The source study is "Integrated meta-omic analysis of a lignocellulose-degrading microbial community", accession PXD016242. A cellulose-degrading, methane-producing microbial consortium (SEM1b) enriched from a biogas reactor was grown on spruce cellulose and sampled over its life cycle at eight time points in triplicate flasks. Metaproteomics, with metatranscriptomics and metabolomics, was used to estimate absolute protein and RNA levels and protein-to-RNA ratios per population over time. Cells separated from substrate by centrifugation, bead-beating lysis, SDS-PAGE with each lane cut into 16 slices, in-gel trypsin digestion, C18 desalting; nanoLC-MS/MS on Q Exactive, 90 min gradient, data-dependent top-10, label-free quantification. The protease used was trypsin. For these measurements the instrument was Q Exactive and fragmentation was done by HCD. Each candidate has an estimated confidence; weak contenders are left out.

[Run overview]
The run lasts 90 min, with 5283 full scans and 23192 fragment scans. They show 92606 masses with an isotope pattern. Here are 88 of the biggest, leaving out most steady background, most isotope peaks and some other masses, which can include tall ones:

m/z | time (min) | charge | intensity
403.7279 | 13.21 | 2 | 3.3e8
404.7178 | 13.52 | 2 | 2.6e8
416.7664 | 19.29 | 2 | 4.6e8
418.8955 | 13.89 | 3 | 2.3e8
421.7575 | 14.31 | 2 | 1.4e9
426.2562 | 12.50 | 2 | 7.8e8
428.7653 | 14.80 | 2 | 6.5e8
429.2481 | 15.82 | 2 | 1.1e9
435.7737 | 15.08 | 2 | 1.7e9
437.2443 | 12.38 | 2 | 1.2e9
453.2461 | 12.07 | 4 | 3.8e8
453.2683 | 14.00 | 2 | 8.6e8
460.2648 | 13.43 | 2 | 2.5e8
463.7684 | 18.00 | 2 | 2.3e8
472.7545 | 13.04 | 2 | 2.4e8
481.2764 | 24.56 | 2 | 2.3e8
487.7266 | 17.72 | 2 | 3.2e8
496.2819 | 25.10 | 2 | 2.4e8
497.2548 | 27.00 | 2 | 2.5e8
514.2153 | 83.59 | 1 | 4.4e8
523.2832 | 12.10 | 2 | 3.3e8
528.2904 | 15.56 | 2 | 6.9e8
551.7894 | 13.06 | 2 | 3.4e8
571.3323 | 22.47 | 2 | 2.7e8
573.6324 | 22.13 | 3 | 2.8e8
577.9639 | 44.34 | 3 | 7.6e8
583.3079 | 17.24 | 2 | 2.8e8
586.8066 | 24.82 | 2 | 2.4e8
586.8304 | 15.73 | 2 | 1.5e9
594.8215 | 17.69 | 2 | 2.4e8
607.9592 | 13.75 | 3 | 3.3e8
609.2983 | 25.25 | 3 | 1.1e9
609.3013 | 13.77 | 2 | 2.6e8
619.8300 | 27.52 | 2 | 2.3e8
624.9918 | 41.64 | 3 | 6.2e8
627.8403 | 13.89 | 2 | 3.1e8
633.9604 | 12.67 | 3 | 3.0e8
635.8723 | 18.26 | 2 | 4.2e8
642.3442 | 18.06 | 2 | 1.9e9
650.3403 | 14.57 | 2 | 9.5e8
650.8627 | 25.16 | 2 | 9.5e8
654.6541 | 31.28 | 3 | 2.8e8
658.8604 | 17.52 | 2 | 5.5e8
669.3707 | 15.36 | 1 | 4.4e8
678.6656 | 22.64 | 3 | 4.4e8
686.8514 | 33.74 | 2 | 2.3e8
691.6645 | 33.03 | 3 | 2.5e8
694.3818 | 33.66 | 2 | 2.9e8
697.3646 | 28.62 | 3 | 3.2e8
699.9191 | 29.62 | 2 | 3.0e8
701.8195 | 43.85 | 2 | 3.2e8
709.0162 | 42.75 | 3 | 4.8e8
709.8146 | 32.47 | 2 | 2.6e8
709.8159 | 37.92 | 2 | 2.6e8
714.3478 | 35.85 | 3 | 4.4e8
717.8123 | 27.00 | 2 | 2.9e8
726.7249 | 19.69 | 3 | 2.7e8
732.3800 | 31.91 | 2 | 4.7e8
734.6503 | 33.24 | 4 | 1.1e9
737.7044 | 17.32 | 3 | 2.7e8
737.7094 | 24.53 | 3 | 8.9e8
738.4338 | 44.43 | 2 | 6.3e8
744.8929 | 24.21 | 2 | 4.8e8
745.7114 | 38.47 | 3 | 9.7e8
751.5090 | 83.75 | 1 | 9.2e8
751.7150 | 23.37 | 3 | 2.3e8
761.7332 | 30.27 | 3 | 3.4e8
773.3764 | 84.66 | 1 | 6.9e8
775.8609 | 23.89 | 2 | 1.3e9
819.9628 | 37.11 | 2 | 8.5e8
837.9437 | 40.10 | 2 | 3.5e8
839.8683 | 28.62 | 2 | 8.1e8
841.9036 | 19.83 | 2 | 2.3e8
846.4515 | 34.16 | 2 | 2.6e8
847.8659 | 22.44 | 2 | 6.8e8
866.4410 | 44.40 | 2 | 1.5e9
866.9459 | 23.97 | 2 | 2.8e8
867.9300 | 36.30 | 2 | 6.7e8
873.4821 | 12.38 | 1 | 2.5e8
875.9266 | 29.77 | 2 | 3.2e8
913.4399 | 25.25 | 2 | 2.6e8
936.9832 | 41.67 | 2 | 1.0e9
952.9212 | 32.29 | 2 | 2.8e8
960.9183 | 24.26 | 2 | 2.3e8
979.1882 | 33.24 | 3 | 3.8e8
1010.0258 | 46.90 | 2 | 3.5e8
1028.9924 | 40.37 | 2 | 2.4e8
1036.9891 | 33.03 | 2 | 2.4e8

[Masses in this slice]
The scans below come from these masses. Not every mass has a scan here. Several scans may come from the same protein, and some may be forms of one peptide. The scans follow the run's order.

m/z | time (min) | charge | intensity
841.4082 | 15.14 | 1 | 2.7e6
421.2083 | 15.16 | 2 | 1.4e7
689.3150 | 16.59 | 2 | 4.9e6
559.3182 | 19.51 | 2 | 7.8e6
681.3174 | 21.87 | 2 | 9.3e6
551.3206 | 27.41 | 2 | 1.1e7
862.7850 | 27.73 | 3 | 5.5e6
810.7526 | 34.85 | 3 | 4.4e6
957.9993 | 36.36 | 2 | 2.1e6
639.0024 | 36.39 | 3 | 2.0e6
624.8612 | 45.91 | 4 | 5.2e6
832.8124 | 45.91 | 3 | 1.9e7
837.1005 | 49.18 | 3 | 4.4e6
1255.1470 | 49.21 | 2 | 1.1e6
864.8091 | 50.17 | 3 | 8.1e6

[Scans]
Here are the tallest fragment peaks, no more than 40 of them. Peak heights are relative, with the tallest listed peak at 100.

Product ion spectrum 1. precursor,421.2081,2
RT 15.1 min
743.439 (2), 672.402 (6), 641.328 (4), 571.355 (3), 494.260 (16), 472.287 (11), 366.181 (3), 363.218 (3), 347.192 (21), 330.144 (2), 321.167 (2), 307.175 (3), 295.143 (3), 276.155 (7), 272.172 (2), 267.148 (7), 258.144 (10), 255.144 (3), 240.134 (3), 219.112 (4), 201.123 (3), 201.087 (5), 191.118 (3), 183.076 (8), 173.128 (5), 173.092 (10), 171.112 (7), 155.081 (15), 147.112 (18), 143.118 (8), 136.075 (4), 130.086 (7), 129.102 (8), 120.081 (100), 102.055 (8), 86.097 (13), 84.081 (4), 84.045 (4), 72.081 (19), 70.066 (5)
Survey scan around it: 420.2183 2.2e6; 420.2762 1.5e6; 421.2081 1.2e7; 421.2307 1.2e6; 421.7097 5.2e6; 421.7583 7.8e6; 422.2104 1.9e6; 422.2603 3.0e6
Candidate: EAFFAEK, high
Fragment ions:
743.439 (2) <?>, 672.402 (6) <?>, 641.328 (4) <y5>, 571.355 (3) <?>, 494.260 (16) <y4>, 472.287 (11) <?>, 366.181 (3) <AFF internal>, 363.218 (3) <?>, 347.192 (21) <y3>, 330.144 (2) <b3-H2O>, 321.167 (2) <y5²⁺>, 307.175 (3) <?>, 295.143 (3) <FF internal>, 276.155 (7) <y2>, 272.172 (2) <?>, 267.148 (7) <FF-CO internal>, 258.144 (10) <y2-H2O>, 255.144 (3) <?>, 240.134 (3) <?>, 219.112 (4) <AF internal>, 201.123 (3) <?>, 201.087 (5) <b2>, 191.118 (3) <AF-CO internal>, 183.076 (8) <b2-H2O>, 173.128 (5) <?>, 173.092 (10) <a2>, 171.112 (7) <?>, 155.081 (15) <?>, 147.112 (18) <y1>, 143.118 (8) <?>, 136.075 (4) <?>, 130.086 (7) <y1-NH3>, 129.102 (8) <y1-H2O>, 120.081 (100) <imm. F>, 102.055 (8) <a1>, 86.097 (13) <?>, 84.081 (4) <imm. K-NH3>, 84.045 (4) <imm. E-H2O>, 72.081 (19) <?>, 70.066 (5) <?>
Probably co-isolated: VATVSLPR, charge 2, m/z 421.76; its peaks: b2 171.11, y2 272.17, y4 472.29, y5 571.36, y6 672.40, y7 743.44

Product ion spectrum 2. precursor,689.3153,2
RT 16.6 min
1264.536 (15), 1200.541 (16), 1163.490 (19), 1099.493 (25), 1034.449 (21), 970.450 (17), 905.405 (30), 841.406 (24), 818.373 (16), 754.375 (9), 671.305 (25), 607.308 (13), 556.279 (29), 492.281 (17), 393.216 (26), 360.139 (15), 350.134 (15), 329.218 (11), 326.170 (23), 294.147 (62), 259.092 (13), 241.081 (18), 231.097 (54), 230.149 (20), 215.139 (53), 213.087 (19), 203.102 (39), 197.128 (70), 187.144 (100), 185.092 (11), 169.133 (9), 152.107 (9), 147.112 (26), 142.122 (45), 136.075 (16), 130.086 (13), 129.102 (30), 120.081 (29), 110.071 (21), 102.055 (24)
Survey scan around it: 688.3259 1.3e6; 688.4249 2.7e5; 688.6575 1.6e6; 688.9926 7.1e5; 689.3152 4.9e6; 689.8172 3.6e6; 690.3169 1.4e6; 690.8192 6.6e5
Candidate: ITEESFDYVM(+15.99)K, high
Fragment ions:
1264.536 (15) <y10>, 1200.541 (16) <y10-CH4SO>, 1163.490 (19) <y9>, 1099.493 (25) <y9-CH4SO>, 1034.449 (21) <y8>, 970.450 (17) <y8-CH4SO>, 905.405 (30) <y7>, 841.406 (24) <y7-CH4SO>, 818.373 (16) <y6>, 754.375 (9) <y6-CH4SO>, 671.305 (25) <y5>, 607.308 (13) <y5-CH4SO>, 556.279 (29) <y4>, 492.281 (17) <y4-CH4SO>, 393.216 (26) <y3>, 360.139 (15) <TEE internal>, 350.134 (15) <SFD internal>, 329.218 (11) <y3-CH4SO>, 326.170 (23) <b3-H2O>, 294.147 (62) <y2>, 259.092 (13) <EE internal>, 241.081 (18) <EE-H2O internal>, 231.097 (54) <TE internal>, 230.149 (20) <y2-CH4SO>, 215.139 (53) <b2>, 213.087 (19) <TE-H2O internal>, 203.102 (39) <TE-CO internal>, 197.128 (70) <b2-H2O>, 187.144 (100) <a2>, 185.092 (11) <?>, 169.133 (9) <?>, 152.107 (9) <?>, 147.112 (26) <y1>, 142.122 (45) <?>, 136.075 (16) <imm. Y>, 130.086 (13) <y1-NH3>, 129.102 (30) <y1-H2O>, 120.081 (29) <imm. F>, 110.071 (21) <?>, 102.055 (24) <imm. E>

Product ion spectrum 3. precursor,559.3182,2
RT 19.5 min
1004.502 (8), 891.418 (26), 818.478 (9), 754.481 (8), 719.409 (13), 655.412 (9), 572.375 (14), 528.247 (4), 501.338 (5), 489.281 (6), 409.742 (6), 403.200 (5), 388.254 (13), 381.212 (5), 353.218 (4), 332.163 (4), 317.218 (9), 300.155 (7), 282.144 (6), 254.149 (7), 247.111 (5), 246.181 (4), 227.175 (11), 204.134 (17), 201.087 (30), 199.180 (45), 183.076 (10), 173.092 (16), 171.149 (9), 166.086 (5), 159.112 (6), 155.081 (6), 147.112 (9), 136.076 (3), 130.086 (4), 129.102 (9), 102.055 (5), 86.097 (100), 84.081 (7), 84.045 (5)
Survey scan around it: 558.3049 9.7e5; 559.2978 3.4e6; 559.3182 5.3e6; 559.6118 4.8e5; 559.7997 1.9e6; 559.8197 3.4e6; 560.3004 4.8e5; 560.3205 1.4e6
Candidate: EAVVM(+15.99)AIALGK, high
Fragment ions:
1004.502 (8) <?>, 891.418 (26) <?>, 818.478 (9) <y8>, 754.481 (8) <y8-CH4SO>, 719.409 (13) <y7>, 655.412 (9) <y7-CH4SO>, 572.375 (14) <y6>, 528.247 (4) <b5-H2O>, 501.338 (5) <y5>, 489.281 (6) <?>, 409.742 (6) <y8²⁺>, 403.200 (5) <M(+15.99)AIA internal>, 388.254 (13) <y4>, 381.212 (5) <b4-H2O>, 353.218 (4) <?>, 332.163 (4) <M(+15.99)AI internal>, 317.218 (9) <y3>, 300.155 (7) <b3>, 282.144 (6) <b3-H2O>, 254.149 (7) <?>, 247.111 (5) <VM(+15.99) internal>, 246.181 (4) <?>, 227.175 (11) <?>, 204.134 (17) <y2>, 201.087 (30) <b2>, 199.180 (45) <?>, 183.076 (10) <b2-H2O>, 173.092 (16) <a2>, 171.149 (9) <?>, 166.086 (5) <?>, 159.112 (6) <?>, 155.081 (6) <?>, 147.112 (9) <y1>, 136.076 (3) <?>, 130.086 (4) <y1-NH3>, 129.102 (9) <y1-H2O>, 102.055 (5) <a1>, 86.097 (100) <imm. L/I>, 84.081 (7) <imm. K-NH3>, 84.045 (5) <imm. E-H2O>

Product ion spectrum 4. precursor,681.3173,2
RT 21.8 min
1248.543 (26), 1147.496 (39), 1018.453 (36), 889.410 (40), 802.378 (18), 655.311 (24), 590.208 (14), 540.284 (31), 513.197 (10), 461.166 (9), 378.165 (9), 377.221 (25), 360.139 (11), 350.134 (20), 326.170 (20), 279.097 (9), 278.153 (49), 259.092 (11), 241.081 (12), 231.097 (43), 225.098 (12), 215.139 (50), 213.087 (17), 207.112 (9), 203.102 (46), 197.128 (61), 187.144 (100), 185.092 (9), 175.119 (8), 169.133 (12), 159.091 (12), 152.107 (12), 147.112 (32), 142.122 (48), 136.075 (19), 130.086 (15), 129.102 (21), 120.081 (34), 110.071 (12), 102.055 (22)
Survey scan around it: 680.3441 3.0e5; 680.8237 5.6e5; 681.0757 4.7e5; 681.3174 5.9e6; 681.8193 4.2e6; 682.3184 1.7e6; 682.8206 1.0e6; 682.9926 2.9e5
Against scan 2, this peptide measures about 16.00 Da lighter. Shared peaks include that scan's b2 and y1. Moved by the same mass: scan 2's y2 to 278.15, y3 to 377.22, y4 to 540.28, y5 to 655.31, y6 to 802.38.
Candidate: ITEESFDYVMK, high
Fragment ions:
1248.543 (26) <y10>, 1147.496 (39) <y9>, 1018.453 (36) <y8>, 889.410 (40) <y7>, 802.378 (18) <y6>, 655.311 (24) <y5>, 590.208 (14) <?>, 540.284 (31) <y4>, 513.197 (10) <SFDY internal>, 461.166 (9) <?>, 378.165 (9) <DYV internal>, 377.221 (25) <y3>, 360.139 (11) <TEE internal>, 350.134 (20) <SFD internal>, 326.170 (20) <b3-H2O>, 279.097 (9) <DY internal>, 278.153 (49) <y2>, 259.092 (11) <EE internal>, 241.081 (12) <EE-H2O internal>, 231.097 (43) <TE internal>, 225.098 (12) <?>, 215.139 (50) <b2>, 213.087 (17) <TE-H2O internal>, 207.112 (9) <?>, 203.102 (46) <TE-CO internal>, 197.128 (61) <b2-H2O>, 187.144 (100) <a2>, 185.092 (9) <?>, 175.119 (8) <?>, 169.133 (12) <?>, 159.091 (12) <?>, 152.107 (12) <?>, 147.112 (32) <y1>, 142.122 (48) <?>, 136.075 (19) <imm. Y>, 130.086 (15) <y1-NH3>, 129.102 (21) <y1-H2O>, 120.081 (34) <imm. F>, 110.071 (12) <?>, 102.055 (22) <imm. E>

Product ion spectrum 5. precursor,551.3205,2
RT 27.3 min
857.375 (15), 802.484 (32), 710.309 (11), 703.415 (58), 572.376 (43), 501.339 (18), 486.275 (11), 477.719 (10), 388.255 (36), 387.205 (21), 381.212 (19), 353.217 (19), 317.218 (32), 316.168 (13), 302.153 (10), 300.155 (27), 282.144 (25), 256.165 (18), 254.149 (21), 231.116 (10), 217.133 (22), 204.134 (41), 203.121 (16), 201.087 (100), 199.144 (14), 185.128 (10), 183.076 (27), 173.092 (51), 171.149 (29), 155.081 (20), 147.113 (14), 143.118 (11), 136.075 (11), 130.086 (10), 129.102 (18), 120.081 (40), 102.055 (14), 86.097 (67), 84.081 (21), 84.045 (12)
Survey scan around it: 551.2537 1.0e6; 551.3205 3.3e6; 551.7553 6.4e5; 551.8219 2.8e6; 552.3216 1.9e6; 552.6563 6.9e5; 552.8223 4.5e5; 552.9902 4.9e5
Compared with scan 3, this peptide measures about 16.00 Da lighter. Shared peaks include scan 3's b2, b3, y1, y2, y3, y4, y5 and y6. Moved by the same mass: that scan's y7 to 703.42, y8 to 802.48.
Candidate: EAVVMAIALGK, high
Fragment ions:
857.375 (15) <?>, 802.484 (32) <y8>, 710.309 (11) <?>, 703.415 (58) <y7>, 572.376 (43) <y6>, 501.339 (18) <y5>, 486.275 (11) <?>, 477.719 (10) <?>, 388.255 (36) <y4>, 387.205 (21) <MAIA internal>, 381.212 (19) <b4-H2O>, 353.217 (19) <?>, 317.218 (32) <y3>, 316.168 (13) <MAI internal>, 302.153 (10) <VMA internal>, 300.155 (27) <b3>, 282.144 (25) <b3-H2O>, 256.165 (18) <AIA internal>, 254.149 (21) <?>, 231.116 (10) <VM internal>, 217.133 (22) <?>, 204.134 (41) <y2>, 203.121 (16) <VM-CO internal>, 201.087 (100) <b2>, 199.144 (14) <VV internal>, 185.128 (10) <AI internal>, 183.076 (27) <b2-H2O>, 173.092 (51) <a2>, 171.149 (29) <VV-CO internal>, 155.081 (20) <?>, 147.113 (14) <y1>, 143.118 (11) <?>, 136.075 (11) <?>, 130.086 (10) <y1-NH3>, 129.102 (18) <y1-H2O>, 120.081 (40) <?>, 102.055 (14) <a1>, 86.097 (67) <imm. L/I>, 84.081 (21) <imm. K-NH3>, 84.045 (12) <imm. E-H2O>

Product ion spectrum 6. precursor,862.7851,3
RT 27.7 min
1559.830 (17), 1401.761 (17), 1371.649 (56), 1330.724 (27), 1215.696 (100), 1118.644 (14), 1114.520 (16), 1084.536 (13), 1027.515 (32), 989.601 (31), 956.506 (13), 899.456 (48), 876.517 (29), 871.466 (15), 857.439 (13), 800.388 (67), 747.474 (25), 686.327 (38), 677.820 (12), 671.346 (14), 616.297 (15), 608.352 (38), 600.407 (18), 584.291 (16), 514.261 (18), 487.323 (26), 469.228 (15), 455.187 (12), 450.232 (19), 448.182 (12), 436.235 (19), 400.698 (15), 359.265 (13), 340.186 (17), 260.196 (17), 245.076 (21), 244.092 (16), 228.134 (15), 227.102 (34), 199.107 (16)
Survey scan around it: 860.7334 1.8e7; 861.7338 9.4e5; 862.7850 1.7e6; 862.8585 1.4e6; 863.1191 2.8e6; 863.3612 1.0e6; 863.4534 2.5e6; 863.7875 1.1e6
Candidate: RKEEGAEVQGTADPELEFIQVLK, high
Fragment ions:
1559.830 (17) <y14>, 1401.761 (17) <y12>, 1371.649 (56) <b13>, 1330.724 (27) <y11>, 1215.696 (100) <y10>, 1118.644 (14) <y9>, 1114.520 (16) <?>, 1084.536 (13) <b10>, 1027.515 (32) <b9>, 989.601 (31) <y8>, 956.506 (13) <?>, 899.456 (48) <b8>, 876.517 (29) <y7>, 871.466 (15) <a8>, 857.439 (13) <?>, 800.388 (67) <b7>, 747.474 (25) <y6>, 686.327 (38) <b13²⁺>, 677.820 (12) <b13-NH3²⁺>, 671.346 (14) <b6>, 616.297 (15) <PELEF internal>, 608.352 (38) <y10²⁺>, 600.407 (18) <y5>, 584.291 (16) <b11-H2O²⁺>, 514.261 (18) <b9²⁺>, 487.323 (26) <y4>, 469.228 (15) <PELE internal>, 455.187 (12) <?>, 450.232 (19) <b8²⁺>, 448.182 (12) <?>, 436.235 (19) <?>, 400.698 (15) <b7²⁺>, 359.265 (13) <y3>, 340.186 (17) <PEL internal>, 260.196 (17) <y2>, 245.076 (21) <?>, 244.092 (16) <?>, 228.134 (15) <VQ internal>, 227.102 (34) <PE internal>, 199.107 (16) <PE-CO internal>

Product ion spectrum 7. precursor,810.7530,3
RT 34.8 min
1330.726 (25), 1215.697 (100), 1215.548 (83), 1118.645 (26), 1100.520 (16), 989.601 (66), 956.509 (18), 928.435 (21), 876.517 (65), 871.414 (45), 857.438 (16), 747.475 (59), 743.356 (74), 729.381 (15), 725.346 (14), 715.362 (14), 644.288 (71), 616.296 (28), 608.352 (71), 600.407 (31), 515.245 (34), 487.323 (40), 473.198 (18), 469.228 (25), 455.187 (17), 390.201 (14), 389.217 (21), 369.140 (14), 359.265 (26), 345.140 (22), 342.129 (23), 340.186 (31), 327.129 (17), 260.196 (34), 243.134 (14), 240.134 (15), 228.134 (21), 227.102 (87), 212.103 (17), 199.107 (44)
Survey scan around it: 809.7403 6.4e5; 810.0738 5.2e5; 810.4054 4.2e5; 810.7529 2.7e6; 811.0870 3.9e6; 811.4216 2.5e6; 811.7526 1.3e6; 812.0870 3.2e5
Against scan 6, this peptide measures about 156.10 Da lighter. Recurring here: scan 6's y5, y6, y7, y8, y9, y10, y10²⁺ and y11. Moved by the same mass: that scan's b6 to 515.25 (b5 here), b7 to 644.29 (b6 here), b8 to 743.36 (b7 here), b9 to 871.41 (b8 here), b10 to 928.44 (b9 here).
Candidate: KEEGAEVQGTADPELEFIQVLK, high
Fragment ions:
1330.726 (25) <y11>, 1215.697 (100) <y10>, 1215.548 (83) <b12>, 1118.645 (26) <y9>, 1100.520 (16) <b11>, 989.601 (66) <y8>, 956.509 (18) <?>, 928.435 (21) <b9>, 876.517 (65) <y7>, 871.414 (45) <b8>, 857.438 (16) <?>, 747.475 (59) <y6>, 743.356 (74) <b7>, 729.381 (15) <PELEFI internal>, 725.346 (14) <b7-H2O>, 715.362 (14) <a7>, 644.288 (71) <b6>, 616.296 (28) <a6>, 608.352 (71) <y10²⁺>, 600.407 (31) <y5>, 515.245 (34) <b5>, 487.323 (40) <y4>, 473.198 (18) <?>, 469.228 (25) <PELE internal>, 455.187 (17) <?>, 390.201 (14) <LEF internal>, 389.217 (21) <FIQ internal>, 369.140 (14) <?>, 359.265 (26) <y3>, 345.140 (22) <GTAD internal>, 342.129 (23) <DPE internal>, 340.186 (31) <PEL internal>, 327.129 (17) <?>, 260.196 (34) <y2>, 243.134 (14) <EL internal>, 240.134 (15) <b2-H2O>, 228.134 (21) <VQ internal>, 227.102 (87) <PE internal>, 212.103 (17) <?>, 199.107 (44) <PE-CO internal>

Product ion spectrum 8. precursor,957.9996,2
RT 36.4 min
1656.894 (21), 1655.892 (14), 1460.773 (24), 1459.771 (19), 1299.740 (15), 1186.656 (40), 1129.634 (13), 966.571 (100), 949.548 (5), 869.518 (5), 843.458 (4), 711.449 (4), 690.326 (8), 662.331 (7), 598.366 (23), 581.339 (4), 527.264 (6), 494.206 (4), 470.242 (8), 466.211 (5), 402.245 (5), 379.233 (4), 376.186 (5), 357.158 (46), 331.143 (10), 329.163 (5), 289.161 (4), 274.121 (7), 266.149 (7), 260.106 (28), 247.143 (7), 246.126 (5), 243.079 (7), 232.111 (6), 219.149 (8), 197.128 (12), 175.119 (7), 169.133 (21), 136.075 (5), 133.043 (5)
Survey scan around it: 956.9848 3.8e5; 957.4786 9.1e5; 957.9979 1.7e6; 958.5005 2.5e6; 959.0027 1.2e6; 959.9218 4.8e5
Candidate: VC(+57.02)PVC(+57.02)LGYPGTLPVLNR, high
Fragment ions:
1656.894 (21) <y15+i>, 1655.892 (14) <y15>, 1460.773 (24) <y13+i>, 1459.771 (19) <y13>, 1299.740 (15) <y12>, 1186.656 (40) <y11>, 1129.634 (13) <y10>, 966.571 (100) <y9>, 949.548 (5) <y9-NH3>, 869.518 (5) <y8>, 843.458 (4) <?>, 711.449 (4) <y6>, 690.326 (8) <PVC(+57.02)LGY internal>, 662.331 (7) <?>, 598.366 (23) <y5>, 581.339 (4) <y5-NH3>, 527.264 (6) <PVC(+57.02)LG internal>, 494.206 (4) <C(+57.02)LGY internal>, 470.242 (8) <PVC(+57.02)L internal>, 466.211 (5) <?>, 402.245 (5) <y3>, 379.233 (4) <?>, 376.186 (5) <?>, 357.158 (46) <b3>, 331.143 (10) <C(+57.02)LG internal>, 329.163 (5) <a3>, 289.161 (4) <y2>, 274.121 (7) <C(+57.02)L internal>, 266.149 (7) <?>, 260.106 (28) <b2>, 247.143 (7) <?>, 246.126 (5) <C(+57.02)L-CO internal>, 243.079 (7) <?>, 232.111 (6) <a2>, 219.149 (8) <?>, 197.128 (12) <PV internal>, 175.119 (7) <y1>, 169.133 (21) <PV-CO internal>, 136.075 (5) <imm. Y>, 133.043 (5) <imm. C(cam)>

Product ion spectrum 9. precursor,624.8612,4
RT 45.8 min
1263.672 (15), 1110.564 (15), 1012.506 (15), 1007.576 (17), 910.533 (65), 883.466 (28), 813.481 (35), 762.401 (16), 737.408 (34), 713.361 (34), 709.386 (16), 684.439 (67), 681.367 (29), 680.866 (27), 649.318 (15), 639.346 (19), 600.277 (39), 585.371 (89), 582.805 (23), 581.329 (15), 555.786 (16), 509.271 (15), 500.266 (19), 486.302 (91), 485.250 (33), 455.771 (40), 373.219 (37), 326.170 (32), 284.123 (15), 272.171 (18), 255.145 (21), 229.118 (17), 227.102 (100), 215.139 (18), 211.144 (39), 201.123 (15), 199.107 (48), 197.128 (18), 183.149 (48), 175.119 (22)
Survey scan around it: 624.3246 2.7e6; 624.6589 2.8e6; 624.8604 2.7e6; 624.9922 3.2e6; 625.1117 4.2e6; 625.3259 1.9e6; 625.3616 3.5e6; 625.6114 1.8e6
Candidate: LPPLETAAVHTFPVLPEVVLTPR, high
Fragment ions:
1263.672 (15) <?>, 1110.564 (15) <?>, 1012.506 (15) <?>, 1007.576 (17) <?>, 910.533 (65) <y8>, 883.466 (28) <?>, 813.481 (35) <y7>, 762.401 (16) <?>, 737.408 (34) <b14²⁺>, 713.361 (34) <?>, 709.386 (16) <?>, 684.439 (67) <y6>, 681.367 (29) <?>, 680.866 (27) <?>, 649.318 (15) <?>, 639.346 (19) <b12²⁺>, 600.277 (39) <?>, 585.371 (89) <y5>, 582.805 (23) <?>, 581.329 (15) <?>, 555.786 (16) <?>, 509.271 (15) <?>, 500.266 (19) <?>, 486.302 (91) <y4>, 485.250 (33) <VHTF internal>, 455.771 (40) <y8²⁺>, 373.219 (37) <y3>, 326.170 (32) <PEV internal>, 284.123 (15) <?>, 272.171 (18) <y2>, 255.145 (21) <y2-NH3>, 229.118 (17) <EV internal>, 227.102 (100) <PE internal>, 215.139 (18) <LT internal>, 211.144 (39) <b2>, 201.123 (15) <EV-CO internal>, 199.107 (48) <TP internal>, 197.128 (18) <PV internal>, 183.149 (48) <a2>, 175.119 (22) <y1>

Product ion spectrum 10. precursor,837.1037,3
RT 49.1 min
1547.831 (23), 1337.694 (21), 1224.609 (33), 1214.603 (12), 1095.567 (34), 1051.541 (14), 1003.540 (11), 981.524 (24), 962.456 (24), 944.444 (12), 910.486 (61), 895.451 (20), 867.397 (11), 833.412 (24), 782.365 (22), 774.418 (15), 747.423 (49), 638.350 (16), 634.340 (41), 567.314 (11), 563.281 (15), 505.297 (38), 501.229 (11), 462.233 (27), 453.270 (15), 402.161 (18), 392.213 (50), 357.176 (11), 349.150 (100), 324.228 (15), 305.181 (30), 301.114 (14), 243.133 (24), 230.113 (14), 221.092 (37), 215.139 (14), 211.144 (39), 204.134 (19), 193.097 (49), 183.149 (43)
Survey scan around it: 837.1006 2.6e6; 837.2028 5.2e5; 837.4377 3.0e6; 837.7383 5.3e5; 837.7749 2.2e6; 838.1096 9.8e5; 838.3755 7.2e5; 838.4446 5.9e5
Candidate: GYQITQGDVPIIENAYLELSTGK, fairly high
Fragment ions:
1547.831 (23) <y14>, 1337.694 (21) <y12>, 1224.609 (33) <y11>, 1214.603 (12) <?>, 1095.567 (34) <y10>, 1051.541 (14) <?>, 1003.540 (11) <?>, 981.524 (24) <y9>, 962.456 (24) <b9>, 944.444 (12) <b9-H2O>, 910.486 (61) <y8>, 895.451 (20) <?>, 867.397 (11) <?>, 833.412 (24) <?>, 782.365 (22) <?>, 774.418 (15) <y14²⁺>, 747.423 (49) <y7>, 638.350 (16) <PIIENA internal>, 634.340 (41) <y6>, 567.314 (11) <PIIEN internal>, 563.281 (15) <b5>, 505.297 (38) <y5>, 501.229 (11) <?>, 462.233 (27) <b4>, 453.270 (15) <PIIE internal>, 402.161 (18) <TQGD internal>, 392.213 (50) <y4>, 357.176 (11) <IEN internal>, 349.150 (100) <b3>, 324.228 (15) <PII internal>, 305.181 (30) <y3>, 301.114 (14) <QGD internal>, 243.133 (24) <IE internal>, 230.113 (14) <TQ internal>, 221.092 (37) <b2>, 215.139 (14) <IT internal>, 211.144 (39) <PI internal>, 204.134 (19) <y2>, 193.097 (49) <a2>, 183.149 (43) <PI-CO internal>

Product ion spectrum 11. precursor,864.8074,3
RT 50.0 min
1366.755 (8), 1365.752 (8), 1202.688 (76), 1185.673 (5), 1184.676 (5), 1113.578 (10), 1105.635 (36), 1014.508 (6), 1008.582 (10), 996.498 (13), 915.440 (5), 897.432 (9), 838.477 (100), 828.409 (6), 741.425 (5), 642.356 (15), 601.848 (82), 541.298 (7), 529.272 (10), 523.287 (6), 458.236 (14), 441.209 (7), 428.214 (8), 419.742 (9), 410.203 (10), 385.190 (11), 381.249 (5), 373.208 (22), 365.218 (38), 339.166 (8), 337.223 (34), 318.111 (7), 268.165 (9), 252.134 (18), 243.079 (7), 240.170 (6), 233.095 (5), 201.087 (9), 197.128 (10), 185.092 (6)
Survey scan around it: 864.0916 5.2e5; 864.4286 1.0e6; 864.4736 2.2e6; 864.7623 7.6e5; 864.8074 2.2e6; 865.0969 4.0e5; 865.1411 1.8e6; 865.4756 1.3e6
Candidate: EAVGAISAESVVLYPPGIPVIAPGER isolated at M+1, high
Fragment ions:
1366.755 (8) <y13+i>, 1365.752 (8) <y13>, 1202.688 (76) <y12>, 1185.673 (5) <y12-H2O+i>, 1184.676 (5) <y12-H2O>, 1113.578 (10) <b12>, 1105.635 (36) <y11>, 1014.508 (6) <b11>, 1008.582 (10) <y10>, 996.498 (13) <b11-H2O>, 915.440 (5) <b10>, 897.432 (9) <b10-H2O>, 838.477 (100) <y8>, 828.409 (6) <b9>, 741.425 (5) <y7>, 642.356 (15) <y6>, 601.848 (82) <y12²⁺>, 541.298 (7) <b6>, 529.272 (10) <y5>, 523.287 (6) <b6-H2O>, 458.236 (14) <y4>, 441.209 (7) <y4-NH3>, 428.214 (8) <b5>, 419.742 (9) <y8²⁺>, 410.203 (10) <b5-H2O>, 385.190 (11) <?>, 381.249 (5) <PVIA internal>, 373.208 (22) <?>, 365.218 (38) <PPGI internal>, 339.166 (8) <b4-H2O>, 337.223 (34) <?>, 318.111 (7) <?>, 268.165 (9) <PGI internal>, 252.134 (18) <PPG internal>, 243.079 (7) <?>, 240.170 (6) <?>, 233.095 (5) <?>, 201.087 (9) <b2>, 197.128 (10) <PV internal>, 185.092 (6) <?>

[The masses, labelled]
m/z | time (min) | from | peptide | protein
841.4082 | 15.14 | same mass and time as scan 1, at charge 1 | EAFFAEK | Arginine decarboxylase (B5Y8A8)
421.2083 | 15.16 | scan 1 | EAFFAEK | Arginine decarboxylase (B5Y8A8)
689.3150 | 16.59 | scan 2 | ITEESFDYVM(+15.99)K | Arginine decarboxylase (B5Y8A8)
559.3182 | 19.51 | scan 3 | EAVVM(+15.99)AIALGK | gatB
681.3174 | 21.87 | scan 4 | ITEESFDYVMK | Arginine decarboxylase (B5Y8A8)
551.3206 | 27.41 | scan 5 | EAVVMAIALGK | gatB
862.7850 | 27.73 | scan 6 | RKEEGAEVQGTADPELEFIQVLK | Arginine decarboxylase (B5Y8A8)
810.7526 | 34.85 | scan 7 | KEEGAEVQGTADPELEFIQVLK | Arginine decarboxylase (B5Y8A8)
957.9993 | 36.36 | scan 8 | VC(+57.02)PVC(+57.02)LGYPGTLPVLNR | gatB
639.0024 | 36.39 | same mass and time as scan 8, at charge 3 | VC(+57.02)PVC(+57.02)LGYPGTLPVLNR | gatB
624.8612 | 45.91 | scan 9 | LPPLETAAVHTFPVLPEVVLTPR | Arginine decarboxylase (B5Y8A8)
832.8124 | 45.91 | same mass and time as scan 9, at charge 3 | LPPLETAAVHTFPVLPEVVLTPR | Arginine decarboxylase (B5Y8A8)
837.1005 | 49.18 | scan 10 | GYQITQGDVPIIENAYLELSTGK | gatB
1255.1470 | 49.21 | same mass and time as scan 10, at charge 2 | GYQITQGDVPIIENAYLELSTGK | gatB
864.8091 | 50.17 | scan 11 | EAVGAISAESVVLYPPGIPVIAPGER isolated at M+1 | Arginine decarboxylase (B5Y8A8)

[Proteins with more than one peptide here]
- Scans 1, 2, 4, 6, 7, 9 and 11: 6 peptides of Arginine decarboxylase (COPRO5265_0657, B5Y8A8, Coprothermobacter proteolyticus). These scans cover residues 390-419 and 426-485 of its 485 residues.
- Scans 3, 5, 8 and 10: 3 peptides of Aspartyl/glutamyl-tRNA(Asn/Gln) amidotransferase subunit B (gatB, B5Y6U9, Coprothermobacter proteolyticus). These scans cover residues 37-64 and 89-111 of its 474 residues.